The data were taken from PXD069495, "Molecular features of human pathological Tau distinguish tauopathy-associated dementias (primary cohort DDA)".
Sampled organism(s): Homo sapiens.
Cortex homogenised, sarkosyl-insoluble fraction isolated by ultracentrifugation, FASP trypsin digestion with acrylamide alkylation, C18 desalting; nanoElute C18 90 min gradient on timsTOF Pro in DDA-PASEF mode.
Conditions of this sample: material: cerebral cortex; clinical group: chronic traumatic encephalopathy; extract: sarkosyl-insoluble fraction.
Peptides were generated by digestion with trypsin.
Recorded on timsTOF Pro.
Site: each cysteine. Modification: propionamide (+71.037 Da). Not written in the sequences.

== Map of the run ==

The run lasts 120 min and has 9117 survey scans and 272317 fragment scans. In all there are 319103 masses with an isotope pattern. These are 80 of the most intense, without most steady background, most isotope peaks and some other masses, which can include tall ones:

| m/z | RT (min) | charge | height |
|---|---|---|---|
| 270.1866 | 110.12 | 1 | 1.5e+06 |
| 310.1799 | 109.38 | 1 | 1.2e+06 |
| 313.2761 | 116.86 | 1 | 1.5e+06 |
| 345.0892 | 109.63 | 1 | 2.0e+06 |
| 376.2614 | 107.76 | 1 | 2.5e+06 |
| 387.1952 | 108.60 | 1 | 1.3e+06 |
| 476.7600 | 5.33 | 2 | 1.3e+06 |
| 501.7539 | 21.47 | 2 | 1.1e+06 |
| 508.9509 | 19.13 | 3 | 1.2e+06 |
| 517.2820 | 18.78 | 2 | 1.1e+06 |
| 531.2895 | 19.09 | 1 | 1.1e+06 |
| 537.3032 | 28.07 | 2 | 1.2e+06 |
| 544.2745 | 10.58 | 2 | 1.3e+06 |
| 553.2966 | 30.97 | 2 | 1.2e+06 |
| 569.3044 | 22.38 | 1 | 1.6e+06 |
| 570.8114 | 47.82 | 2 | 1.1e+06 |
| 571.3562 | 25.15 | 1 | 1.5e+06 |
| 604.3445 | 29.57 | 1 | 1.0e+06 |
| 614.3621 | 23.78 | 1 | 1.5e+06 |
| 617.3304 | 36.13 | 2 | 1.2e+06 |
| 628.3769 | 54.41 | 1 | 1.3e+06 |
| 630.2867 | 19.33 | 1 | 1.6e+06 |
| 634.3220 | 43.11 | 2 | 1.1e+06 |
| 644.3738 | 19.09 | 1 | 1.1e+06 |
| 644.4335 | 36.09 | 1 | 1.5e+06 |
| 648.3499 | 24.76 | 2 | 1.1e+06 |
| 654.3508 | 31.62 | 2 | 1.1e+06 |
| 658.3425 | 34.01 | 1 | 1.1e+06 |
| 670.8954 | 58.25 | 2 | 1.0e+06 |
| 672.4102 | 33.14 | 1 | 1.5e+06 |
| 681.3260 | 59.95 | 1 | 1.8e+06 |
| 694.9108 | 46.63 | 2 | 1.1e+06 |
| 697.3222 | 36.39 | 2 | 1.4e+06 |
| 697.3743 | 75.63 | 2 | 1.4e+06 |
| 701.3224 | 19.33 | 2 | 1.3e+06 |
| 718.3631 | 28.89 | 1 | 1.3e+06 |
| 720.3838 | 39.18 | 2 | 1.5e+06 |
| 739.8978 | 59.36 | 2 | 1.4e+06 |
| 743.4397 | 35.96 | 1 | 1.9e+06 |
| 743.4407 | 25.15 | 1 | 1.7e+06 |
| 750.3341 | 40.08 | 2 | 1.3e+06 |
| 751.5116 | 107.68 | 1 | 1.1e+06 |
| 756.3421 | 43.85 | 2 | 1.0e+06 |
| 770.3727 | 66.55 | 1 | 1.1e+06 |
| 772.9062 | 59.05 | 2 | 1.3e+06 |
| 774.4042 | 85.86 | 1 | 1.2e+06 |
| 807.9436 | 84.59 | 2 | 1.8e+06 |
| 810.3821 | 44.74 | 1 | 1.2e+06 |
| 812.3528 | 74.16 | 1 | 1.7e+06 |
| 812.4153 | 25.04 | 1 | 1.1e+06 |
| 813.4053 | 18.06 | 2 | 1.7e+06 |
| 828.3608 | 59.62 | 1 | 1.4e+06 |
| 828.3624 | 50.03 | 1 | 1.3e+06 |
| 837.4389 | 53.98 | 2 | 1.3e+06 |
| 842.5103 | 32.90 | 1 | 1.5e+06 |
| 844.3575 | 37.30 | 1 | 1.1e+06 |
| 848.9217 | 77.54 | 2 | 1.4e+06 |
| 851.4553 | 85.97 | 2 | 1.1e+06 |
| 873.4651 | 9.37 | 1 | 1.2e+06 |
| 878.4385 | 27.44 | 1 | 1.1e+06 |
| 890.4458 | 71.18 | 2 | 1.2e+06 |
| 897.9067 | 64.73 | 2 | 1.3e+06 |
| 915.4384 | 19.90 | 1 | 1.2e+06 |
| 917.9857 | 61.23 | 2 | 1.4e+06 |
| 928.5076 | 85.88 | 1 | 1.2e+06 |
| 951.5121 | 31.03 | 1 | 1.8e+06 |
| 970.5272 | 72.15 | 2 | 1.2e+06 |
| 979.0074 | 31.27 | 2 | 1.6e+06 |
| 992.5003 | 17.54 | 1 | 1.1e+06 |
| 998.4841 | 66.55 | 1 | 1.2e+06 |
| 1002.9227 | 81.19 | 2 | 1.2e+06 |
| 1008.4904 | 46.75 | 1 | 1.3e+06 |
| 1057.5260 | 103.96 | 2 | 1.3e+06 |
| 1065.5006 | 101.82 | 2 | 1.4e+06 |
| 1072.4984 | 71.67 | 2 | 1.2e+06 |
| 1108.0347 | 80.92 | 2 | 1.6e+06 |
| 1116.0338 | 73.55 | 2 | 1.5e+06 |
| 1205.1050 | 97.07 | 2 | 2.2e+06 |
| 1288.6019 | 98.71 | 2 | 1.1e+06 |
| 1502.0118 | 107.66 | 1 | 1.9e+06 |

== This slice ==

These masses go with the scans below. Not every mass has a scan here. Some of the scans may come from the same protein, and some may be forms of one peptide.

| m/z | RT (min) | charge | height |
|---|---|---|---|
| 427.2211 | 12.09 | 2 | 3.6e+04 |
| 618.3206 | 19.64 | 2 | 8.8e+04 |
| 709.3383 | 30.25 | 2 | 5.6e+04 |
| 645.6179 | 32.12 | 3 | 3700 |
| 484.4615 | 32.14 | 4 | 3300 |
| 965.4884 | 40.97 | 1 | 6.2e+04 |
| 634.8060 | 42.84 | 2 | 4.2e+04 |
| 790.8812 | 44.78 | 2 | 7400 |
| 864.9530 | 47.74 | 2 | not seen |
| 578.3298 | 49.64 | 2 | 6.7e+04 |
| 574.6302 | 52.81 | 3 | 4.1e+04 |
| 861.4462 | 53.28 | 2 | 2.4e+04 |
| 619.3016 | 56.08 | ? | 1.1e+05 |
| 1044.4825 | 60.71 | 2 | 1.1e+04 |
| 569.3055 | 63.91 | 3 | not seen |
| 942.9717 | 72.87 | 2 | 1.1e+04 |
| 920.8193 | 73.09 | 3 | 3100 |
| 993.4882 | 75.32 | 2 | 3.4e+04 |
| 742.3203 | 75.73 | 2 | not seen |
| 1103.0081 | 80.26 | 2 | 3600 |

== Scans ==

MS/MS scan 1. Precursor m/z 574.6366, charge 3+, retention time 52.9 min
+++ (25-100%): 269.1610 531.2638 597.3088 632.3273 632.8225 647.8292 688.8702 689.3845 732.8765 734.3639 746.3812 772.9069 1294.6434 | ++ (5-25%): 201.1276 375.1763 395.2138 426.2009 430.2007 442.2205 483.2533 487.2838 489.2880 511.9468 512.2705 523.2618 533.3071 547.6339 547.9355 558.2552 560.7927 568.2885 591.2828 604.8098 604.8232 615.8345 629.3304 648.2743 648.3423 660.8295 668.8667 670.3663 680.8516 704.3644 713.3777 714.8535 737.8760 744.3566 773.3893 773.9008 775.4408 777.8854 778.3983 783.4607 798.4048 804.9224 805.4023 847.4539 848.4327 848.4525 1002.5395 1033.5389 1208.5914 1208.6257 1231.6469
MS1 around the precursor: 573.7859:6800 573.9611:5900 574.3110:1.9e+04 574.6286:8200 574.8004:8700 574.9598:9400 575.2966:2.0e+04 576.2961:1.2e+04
Ion assignments:
y4-NH3: 523.2618
y5-CH4SO: 533.3071
y10++: 560.7927
y5: 597.3088
y12++: 647.8292
y6-CH4SO: 670.3663
y13++: 704.3644
b15++: 714.8535
y14++: 732.8765
y6: 734.3639
y7: 847.4539
y9: 1033.5389
y12: 1294.6434
Match: LGSGISSSSVLHGM(ox)VFK
P(correct): 99%

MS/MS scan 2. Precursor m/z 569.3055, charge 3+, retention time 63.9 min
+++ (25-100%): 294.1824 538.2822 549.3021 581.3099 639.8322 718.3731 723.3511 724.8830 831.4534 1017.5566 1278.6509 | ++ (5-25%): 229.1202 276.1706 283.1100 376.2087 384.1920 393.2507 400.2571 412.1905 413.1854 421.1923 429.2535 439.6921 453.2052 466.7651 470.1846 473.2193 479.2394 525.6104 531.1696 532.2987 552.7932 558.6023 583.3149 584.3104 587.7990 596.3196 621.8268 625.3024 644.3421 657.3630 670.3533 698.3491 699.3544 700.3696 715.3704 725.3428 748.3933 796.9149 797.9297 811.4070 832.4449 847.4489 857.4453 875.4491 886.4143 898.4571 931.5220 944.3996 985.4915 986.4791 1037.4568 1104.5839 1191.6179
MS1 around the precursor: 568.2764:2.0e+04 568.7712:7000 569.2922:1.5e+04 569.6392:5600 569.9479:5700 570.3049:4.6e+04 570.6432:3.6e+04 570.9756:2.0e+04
Relative to scan 1, this peptide measures about 15.99 Da lighter. Shifted by that mass, divided by the ion's charge: scan 1's y5 to 581.3099, y6 to 718.3731, y7 to 831.4534, y9 to 1017.5566, y10++ to 552.7932.
Ion assignments:
y2-H2O: 276.1706
y2: 294.1824
y3: 393.2507
y10++: 552.7932
y5: 581.3099
b7-H2O: 584.3104
y11-NH3++: 587.7990
y11++: 596.3196
y12++: 639.8322
y6: 718.3731
y14++: 724.8830
y16++: 796.9149
y7: 831.4534
a10: 847.4489
b10-H2O: 857.4453
b10: 875.4491
y9: 1017.5566
y10: 1104.5839
y11: 1191.6179
y12: 1278.6509
Match: LGSGISSSSVLHGMVFK
P(correct): 99%

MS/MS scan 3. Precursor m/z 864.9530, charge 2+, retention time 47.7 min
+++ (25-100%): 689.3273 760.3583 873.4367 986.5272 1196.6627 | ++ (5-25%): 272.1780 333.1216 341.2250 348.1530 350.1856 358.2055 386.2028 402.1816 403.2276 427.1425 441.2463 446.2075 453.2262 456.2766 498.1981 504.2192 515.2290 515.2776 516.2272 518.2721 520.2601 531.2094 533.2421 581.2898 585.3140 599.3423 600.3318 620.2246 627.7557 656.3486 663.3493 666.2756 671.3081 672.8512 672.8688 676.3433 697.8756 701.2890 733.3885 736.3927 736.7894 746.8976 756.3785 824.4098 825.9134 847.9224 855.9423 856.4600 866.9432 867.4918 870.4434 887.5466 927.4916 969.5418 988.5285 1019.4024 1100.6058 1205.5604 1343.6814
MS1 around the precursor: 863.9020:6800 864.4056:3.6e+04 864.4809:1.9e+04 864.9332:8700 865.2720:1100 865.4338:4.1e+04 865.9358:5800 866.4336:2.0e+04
Ion assignments:
int(LNSA): 386.2028
y4: 446.2075
y5-H2O: 515.2290
y5: 533.2421
b6: 656.3486
y14-NH3++: 756.3785
y7: 760.3583
parent-H2O++: 855.9423
b8: 856.4600
y8: 873.4367
b9: 969.5418
y9: 986.5272
b11: 1196.6627
Match: TVRQGNSLLLNSAMQP
P(correct): 40%

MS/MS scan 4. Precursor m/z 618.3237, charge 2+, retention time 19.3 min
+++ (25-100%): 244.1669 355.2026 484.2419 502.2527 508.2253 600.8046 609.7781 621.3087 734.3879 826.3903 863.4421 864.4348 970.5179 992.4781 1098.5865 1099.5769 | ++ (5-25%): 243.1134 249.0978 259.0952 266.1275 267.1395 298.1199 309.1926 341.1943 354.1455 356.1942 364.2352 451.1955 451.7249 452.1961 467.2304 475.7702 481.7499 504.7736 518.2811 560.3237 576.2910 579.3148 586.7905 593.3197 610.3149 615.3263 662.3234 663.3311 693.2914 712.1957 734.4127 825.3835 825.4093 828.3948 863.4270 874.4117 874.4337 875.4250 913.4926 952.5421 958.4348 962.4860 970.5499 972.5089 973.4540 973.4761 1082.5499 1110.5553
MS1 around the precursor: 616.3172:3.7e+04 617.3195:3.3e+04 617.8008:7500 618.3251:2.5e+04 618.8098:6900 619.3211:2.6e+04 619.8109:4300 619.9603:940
Ion assignments:
y2: 244.1669
b2-NH3: 249.0978
b2: 266.1275
y3-H2O: 355.2026
y6-NH3++: 356.1942
y4-H2O: 484.2419
y4: 502.2527
b5: 508.2253
y5: 615.3263
b6: 621.3087
b7: 734.3879
b8: 863.4421
y8: 913.4926
y9: 970.5179
b9: 992.4781
y10: 1098.5865
Match: HQGGQLLEEPK
P(correct): 99%

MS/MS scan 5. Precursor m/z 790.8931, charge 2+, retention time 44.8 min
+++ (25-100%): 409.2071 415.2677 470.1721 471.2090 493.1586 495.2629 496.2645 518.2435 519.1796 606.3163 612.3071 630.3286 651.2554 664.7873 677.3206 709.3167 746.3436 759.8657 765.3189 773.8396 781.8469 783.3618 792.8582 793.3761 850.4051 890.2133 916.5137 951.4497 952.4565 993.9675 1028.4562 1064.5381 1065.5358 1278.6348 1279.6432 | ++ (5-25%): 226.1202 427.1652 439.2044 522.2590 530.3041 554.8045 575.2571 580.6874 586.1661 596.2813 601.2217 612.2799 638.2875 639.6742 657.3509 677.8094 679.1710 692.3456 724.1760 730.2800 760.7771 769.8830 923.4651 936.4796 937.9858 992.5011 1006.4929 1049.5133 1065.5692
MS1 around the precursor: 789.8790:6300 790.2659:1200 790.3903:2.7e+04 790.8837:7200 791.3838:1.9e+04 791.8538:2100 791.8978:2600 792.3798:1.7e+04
Ion assignments:
b5: 630.3286
y7: 850.4051
y8: 951.4497
y9: 1064.5381
y9 isotope: 1065.5358
y11: 1278.6348
y11 isotope: 1279.6432
Match: CKDVLTGQEFDVR
P(correct): 90%

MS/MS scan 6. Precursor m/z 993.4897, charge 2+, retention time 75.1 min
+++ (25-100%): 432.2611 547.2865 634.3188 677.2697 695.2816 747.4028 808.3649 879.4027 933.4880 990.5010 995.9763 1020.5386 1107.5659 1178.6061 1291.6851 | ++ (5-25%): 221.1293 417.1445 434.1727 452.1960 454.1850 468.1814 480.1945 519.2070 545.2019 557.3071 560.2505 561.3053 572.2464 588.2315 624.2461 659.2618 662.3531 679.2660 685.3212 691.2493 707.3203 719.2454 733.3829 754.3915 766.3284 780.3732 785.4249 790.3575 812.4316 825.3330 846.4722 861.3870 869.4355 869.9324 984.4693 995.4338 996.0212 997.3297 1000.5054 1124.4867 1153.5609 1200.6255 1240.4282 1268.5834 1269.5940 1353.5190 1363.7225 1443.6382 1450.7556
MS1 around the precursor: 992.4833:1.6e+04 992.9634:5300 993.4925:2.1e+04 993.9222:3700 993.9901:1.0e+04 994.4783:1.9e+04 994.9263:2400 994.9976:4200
Ion assignments:
a2: 221.1293
y3: 432.2611
a4: 452.1960
b4: 480.1945
b5-H2O: 519.2070
y4: 561.3053
b6: 624.2461
y5: 662.3531
b7-H2O: 677.2697
b7: 695.2816
y6: 733.3829
a8: 780.3732
b8-H2O: 790.3575
b8: 808.3649
y7: 846.4722
b9-H2O: 861.3870
y17++: 869.4355
y17++ isotope: 869.9324
b9: 879.4027
parent-H2O++: 984.4693
y9: 1020.5386
y10: 1107.5659
y11: 1178.6061
y12: 1291.6851
Match: TFGCGSAIASSSLATEWVK
P(correct): 99%
Likely co-fragmented peptide: LAIQEMVSLTSPSAPPTSR (2+), giving y5 557.3071, b7 785.4249, y8 812.4316, y10 1000.5054, y12 1200.6255

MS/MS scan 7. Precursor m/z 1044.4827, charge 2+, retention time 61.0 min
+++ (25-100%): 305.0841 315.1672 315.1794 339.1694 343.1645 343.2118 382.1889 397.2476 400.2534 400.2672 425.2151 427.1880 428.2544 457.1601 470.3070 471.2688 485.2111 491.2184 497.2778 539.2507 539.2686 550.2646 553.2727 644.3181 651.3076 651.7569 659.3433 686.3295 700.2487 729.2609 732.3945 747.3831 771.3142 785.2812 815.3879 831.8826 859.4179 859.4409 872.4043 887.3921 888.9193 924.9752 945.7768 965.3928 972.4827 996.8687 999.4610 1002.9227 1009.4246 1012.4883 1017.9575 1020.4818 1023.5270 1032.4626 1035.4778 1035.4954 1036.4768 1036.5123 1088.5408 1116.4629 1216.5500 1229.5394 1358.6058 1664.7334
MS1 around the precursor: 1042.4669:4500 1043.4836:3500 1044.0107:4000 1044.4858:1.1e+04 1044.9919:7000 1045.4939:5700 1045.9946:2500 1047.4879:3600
Ion assignments:
b3: 315.1672
a4: 400.2534
y3: 425.2151
b4: 428.2544
b5-H2O: 497.2778
y4: 539.2507
b6: 644.3181
y5: 686.3295
b8: 859.4179
y7: 872.4043
y15++: 887.3921
b9: 972.4827
parent-H2O++: 1035.4778
y9: 1116.4629
b11: 1216.5500
y10: 1229.5394
Match: LSNISESQLDEADFNYSR
P(correct): 99%

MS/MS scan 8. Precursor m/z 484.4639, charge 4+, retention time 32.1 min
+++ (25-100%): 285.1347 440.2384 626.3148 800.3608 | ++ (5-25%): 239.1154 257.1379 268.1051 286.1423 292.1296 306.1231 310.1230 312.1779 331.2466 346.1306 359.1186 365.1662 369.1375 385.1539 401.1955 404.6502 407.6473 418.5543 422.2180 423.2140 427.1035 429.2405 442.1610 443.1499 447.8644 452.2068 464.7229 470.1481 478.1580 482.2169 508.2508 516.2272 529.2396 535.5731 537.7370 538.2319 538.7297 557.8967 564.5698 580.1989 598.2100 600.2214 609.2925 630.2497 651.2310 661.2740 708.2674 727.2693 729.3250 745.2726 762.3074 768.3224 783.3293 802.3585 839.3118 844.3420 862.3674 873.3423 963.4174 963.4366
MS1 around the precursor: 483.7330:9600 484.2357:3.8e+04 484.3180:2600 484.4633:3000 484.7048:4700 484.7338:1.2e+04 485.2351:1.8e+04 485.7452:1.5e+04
Ion assignments:
int(HT): 239.1154
int(FH-CO): 257.1379
int(FH): 285.1347
int(QY): 292.1296
y2: 312.1779
int(DDQ): 359.1186
b6++: 365.1662
y3-NH3: 423.2140
y3: 440.2384
int(WQH): 452.2068
y6++: 482.2169
y7-NH3++: 537.7370
y4-NH3: 609.2925
y4: 626.3148
y9++: 661.2740
b6: 729.3250
y5-NH3: 783.3293
y5: 800.3608
b7: 844.3420
y6: 963.4174
Match: VFHTEDDQYCWQHR
P(correct): 99%

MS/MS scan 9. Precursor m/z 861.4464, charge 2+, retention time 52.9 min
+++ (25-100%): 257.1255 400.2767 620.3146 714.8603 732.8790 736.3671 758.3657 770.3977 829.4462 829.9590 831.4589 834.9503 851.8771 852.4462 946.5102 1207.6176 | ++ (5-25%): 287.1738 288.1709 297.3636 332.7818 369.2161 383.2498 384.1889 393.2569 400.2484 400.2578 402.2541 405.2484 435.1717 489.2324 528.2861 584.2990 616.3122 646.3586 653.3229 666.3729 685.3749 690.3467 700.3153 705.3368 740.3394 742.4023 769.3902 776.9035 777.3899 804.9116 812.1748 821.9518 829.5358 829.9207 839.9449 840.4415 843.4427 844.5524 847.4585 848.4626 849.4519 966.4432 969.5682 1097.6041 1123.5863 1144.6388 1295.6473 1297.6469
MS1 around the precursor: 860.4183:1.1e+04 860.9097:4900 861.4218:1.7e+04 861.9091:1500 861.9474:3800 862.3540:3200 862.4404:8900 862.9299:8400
Same neutral mass as scan 1, at another charge and at about the same time. Shared peaks include that scan's b15++, y7 and y14++.
Ion assignments:
y3: 393.2569
b7-H2O: 584.2990
b15++: 714.8603
y14++: 732.8790
b9-H2O: 758.3657
y16++: 804.9116
parent-CH4SO++: 829.4462
y7: 847.4585
y7 isotope: 848.4626
parent-H2O++: 852.4462
y8: 946.5102
y11: 1207.6176
Match: LGSGISSSSVLHGM(ox)VFK
P(correct): 60%

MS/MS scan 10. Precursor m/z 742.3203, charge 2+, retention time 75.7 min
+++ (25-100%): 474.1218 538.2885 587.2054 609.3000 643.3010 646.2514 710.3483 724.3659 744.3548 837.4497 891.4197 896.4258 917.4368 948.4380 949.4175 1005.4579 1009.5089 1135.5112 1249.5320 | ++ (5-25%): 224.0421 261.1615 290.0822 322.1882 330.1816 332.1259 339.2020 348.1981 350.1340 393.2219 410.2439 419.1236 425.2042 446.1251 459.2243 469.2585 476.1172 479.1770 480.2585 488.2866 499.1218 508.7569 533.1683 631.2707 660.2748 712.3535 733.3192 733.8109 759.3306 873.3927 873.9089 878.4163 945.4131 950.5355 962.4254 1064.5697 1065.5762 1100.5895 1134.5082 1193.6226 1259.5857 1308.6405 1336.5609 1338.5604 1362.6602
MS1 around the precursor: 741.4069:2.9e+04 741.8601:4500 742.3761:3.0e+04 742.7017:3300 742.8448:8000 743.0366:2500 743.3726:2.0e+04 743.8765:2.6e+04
Ion assignments:
y2: 322.1882
b3-H2O: 332.1259
b3: 350.1340
y3: 469.2585
b4: 479.1770
y4: 643.3010
y11-NH3++: 660.2748
parent-H2O++: 733.3192
parent-NH3++: 733.8109
y5: 744.3548
y6: 891.4197
y7: 948.4380
y8: 1005.4579
y9: 1134.5082
y10: 1249.5320
y11: 1336.5609
Match: FSDEGGFTCFFR
P(correct): 99%

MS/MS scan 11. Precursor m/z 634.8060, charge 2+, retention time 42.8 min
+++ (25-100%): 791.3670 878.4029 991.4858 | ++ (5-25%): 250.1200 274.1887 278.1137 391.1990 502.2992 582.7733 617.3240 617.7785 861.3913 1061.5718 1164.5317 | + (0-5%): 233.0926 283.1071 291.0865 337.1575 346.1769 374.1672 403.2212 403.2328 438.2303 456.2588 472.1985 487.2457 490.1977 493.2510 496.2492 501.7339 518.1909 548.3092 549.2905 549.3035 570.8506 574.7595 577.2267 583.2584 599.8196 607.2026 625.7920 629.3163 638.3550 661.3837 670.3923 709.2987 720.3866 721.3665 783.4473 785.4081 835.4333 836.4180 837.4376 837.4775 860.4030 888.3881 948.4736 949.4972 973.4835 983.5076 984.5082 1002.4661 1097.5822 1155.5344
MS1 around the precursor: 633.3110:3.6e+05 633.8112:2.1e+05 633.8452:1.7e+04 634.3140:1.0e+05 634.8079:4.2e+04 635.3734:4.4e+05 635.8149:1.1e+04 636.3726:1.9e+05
Ion assignments:
a2: 250.1200
y2: 274.1887
b2: 278.1137
b3-NH3: 374.1672
b3: 391.1990
y3: 403.2328
y8-H2O++: 487.2457
int(LSCD): 490.1977
y8++: 496.2492
y4: 502.2992
int(CDVE): 518.1909
y5: 617.3240
parent-H2O++: 625.7920
y6: 791.3670
y7-H2O: 860.4030
y7-NH3: 861.3913
y7: 878.4029
y8-H2O: 973.4835
y8: 991.4858
Match: NYLSCDVEVR
P(correct): 99%

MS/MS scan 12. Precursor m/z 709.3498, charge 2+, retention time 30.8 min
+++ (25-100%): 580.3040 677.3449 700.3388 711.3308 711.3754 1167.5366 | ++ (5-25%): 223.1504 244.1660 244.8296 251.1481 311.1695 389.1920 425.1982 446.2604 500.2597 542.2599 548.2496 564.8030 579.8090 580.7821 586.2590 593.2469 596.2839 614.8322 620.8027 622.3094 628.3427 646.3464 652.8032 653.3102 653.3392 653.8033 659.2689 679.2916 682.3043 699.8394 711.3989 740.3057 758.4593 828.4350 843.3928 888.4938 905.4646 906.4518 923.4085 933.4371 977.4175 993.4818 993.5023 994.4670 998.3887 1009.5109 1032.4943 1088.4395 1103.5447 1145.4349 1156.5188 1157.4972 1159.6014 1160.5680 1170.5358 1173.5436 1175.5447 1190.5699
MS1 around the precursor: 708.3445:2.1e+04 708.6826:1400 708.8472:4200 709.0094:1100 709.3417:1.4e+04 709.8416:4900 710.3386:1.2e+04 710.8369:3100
Ion assignments:
b2: 251.1481
b3: 425.1982
y4: 446.2604
y11-CH4SO++: 620.8027
y6: 646.3464
y11++: 652.8032
b5: 659.2689
parent-CH4SO++: 677.3449
parent-H2O++: 700.3388
b7: 843.3928
y8: 906.4518
y9: 993.5023
y10-CH4SO: 1103.5447
y10: 1167.5366
Match: LHCSM(ox)LAEDAIK
P(correct): 99%

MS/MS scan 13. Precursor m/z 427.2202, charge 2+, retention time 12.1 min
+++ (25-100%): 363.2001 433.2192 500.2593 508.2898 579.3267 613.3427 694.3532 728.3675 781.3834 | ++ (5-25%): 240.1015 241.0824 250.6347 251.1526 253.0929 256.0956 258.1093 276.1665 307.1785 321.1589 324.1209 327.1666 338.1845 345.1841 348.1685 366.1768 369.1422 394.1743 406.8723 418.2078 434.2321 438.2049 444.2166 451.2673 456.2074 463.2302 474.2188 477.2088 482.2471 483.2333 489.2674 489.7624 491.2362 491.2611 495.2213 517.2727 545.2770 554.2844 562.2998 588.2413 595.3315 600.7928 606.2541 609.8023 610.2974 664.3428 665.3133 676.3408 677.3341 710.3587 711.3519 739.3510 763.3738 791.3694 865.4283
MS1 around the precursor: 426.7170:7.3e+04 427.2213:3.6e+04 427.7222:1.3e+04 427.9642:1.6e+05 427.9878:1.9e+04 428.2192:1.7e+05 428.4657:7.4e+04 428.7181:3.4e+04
Ion assignments: nothing assigned
Match: unassigned
Some peaks fit a peptide that may have been co-isolated: SKEEQELHDIHSTR (4+), giving y2 276.1665, y3 363.2001, b4 474.2188, y4 500.2593, y5 613.3427, y6 728.3675, y7 865.4283

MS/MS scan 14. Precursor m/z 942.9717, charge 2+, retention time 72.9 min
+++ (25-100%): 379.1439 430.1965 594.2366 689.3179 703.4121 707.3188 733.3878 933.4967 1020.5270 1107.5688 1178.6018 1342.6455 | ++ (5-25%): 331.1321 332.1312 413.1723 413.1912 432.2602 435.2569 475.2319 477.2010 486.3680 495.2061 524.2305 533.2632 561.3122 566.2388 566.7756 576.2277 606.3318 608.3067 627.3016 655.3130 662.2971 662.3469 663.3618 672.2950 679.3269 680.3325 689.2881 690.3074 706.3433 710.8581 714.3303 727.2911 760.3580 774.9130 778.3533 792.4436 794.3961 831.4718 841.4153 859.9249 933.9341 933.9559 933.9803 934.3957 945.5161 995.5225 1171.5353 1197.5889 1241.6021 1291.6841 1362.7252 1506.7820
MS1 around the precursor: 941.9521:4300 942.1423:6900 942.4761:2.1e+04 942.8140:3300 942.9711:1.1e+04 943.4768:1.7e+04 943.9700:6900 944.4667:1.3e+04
Against scan 6, this peptide measures about 101.04 Da lighter. Shared peaks include that scan's y3, y5, y6, y9, y10, y11 and y12. Shifted by that mass: that scan's b7 to 594.2366 (b6 here), b8 to 707.3188 (b7 here), b9 to 778.3533 (b8 here).
Ion assignments:
b3: 379.1439
y3: 432.2602
a6: 566.2388
b6-H2O: 576.2277
b6: 594.2366
y5: 662.3469
a7: 679.3269
b7: 707.3188
y6: 733.3878
b8: 778.3533
y8: 933.4967
parent-H2O++: 933.9559
b10-H2O: 934.3957
y9: 1020.5270
y10: 1107.5688
y11: 1178.6018
y12: 1291.6841
y13: 1362.7252
y15: 1506.7820
Match: FGCGSAIASSSLATEWVK
P(correct): 99%

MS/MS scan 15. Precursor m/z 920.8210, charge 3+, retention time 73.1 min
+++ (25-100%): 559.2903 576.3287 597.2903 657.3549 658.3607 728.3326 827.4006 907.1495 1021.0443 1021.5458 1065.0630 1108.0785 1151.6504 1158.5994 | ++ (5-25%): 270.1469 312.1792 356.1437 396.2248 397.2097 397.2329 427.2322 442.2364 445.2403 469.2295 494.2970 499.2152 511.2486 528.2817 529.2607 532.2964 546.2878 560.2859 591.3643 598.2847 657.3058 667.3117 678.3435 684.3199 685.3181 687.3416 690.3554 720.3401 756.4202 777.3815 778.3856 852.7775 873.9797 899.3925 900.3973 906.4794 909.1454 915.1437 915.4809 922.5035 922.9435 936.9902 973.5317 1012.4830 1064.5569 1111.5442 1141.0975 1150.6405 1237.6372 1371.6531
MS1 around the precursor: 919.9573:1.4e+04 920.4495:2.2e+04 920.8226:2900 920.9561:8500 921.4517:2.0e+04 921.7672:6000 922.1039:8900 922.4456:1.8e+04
Ion assignments:
b3-H2O: 270.1469
b4-H2O: 427.2322
b4: 445.2403
b5-H2O: 528.2817
b5-NH3: 529.2607
b5: 546.2878
y5: 591.3643
parent-NH3+++: 915.1437
parent-NH3+++ isotope: 915.4809
y18++: 936.9902
y20++: 1021.0443
y20++ isotope: 1021.5458
y21++: 1064.5569
y22++: 1108.0785
y23++: 1158.5994
Match: VSTR(cit)TSSPAQGAEASVSALRPDLGFVR
P(correct): 40%

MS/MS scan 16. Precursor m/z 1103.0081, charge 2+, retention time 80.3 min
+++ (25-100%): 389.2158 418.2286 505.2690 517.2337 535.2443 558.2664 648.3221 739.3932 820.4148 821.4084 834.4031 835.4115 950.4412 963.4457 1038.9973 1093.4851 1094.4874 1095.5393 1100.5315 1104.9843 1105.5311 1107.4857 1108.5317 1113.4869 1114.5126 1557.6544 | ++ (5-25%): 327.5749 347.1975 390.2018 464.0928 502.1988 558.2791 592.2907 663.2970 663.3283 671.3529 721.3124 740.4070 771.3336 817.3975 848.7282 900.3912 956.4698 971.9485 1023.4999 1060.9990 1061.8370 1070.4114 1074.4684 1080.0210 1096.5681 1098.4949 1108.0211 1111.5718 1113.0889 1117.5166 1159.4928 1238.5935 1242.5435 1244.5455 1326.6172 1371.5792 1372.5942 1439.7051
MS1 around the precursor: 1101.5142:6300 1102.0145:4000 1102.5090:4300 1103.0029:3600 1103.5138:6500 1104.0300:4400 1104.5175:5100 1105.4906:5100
Ion assignments:
y3: 347.1975
y4: 418.2286
y5: 505.2690
b4-H2O: 517.2337
b4: 535.2443
y6: 592.2907
b5: 648.3221
y8: 821.4084
b6: 834.4031
y15++: 900.3912
y9: 950.4412
b7: 963.4457
b8-H2O: 1074.4684
parent-NH3++: 1094.4874
y10: 1113.4869
y11: 1242.5435
y12: 1371.5792
y12 isotope: 1372.5942
y13: 1557.6544
Match: ELYELWEEYETQSSAEAK
P(correct): 99%

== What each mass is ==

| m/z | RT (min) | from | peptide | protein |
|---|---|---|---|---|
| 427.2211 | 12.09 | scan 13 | no label | - |
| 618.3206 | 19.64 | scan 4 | HQGGQLLEEPK | UNC5D |
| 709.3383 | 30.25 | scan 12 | LHCSM(ox)LAEDAIK | ISCU |
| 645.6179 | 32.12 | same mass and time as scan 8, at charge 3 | VFHTEDDQYCWQHR | ZC3H7A |
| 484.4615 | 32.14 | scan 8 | VFHTEDDQYCWQHR | ZC3H7A |
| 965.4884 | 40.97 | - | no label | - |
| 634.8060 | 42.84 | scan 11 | NYLSCDVEVR | GPD2 |
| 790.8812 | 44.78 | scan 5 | CKDVLTGQEFDVR | GPD2 |
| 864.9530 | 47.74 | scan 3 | TVRQGNSLLLNSAMQP (only a guess) | UNC5D, if the peptide is right |
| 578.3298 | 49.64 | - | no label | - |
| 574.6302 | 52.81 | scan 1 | LGSGISSSSVLHGM(ox)VFK | CCT8 |
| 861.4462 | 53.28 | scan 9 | LGSGISSSSVLHGM(ox)VFK (uncertain) | CCT8, if the peptide is right |
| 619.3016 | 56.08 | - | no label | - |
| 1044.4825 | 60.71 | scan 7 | LSNISESQLDEADFNYSR | UNC5D |
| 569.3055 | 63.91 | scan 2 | LGSGISSSSVLHGMVFK | CCT8 |
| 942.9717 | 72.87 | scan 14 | FGCGSAIASSSLATEWVK | ISCU |
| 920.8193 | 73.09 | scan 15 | VSTR(cit)TSSPAQGAEASVSALRPDLGFVR (only a guess) | PLLP, if the peptide is right |
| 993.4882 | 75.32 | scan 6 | TFGCGSAIASSSLATEWVK | ISCU |
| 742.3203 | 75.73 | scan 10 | FSDEGGFTCFFR | MOG |
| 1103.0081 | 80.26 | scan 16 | ELYELWEEYETQSSAEAK | HDDC2 |

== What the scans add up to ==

- Scans 4 and 7: 2 peptides of Netrin receptor UNC5D (UNC5D, Q6UXZ4). These scans cover residues 729-739 and 932-949 of its 953 residues. Scan 3 may belong here too.
- Scans 5 and 11: 2 peptides of Glycerol-3-phosphate dehydrogenase, mitochondrial (GPD2, P43304). These scans cover residues 270-282 and 381-390 of its 727 residues.
- Scans 6, 12 and 14: 3 peptides of Iron-sulfur cluster assembly enzyme ISCU (ISCU, Q9H1K1). These scans cover residues 92-110 and 136-147 of its 167 residues.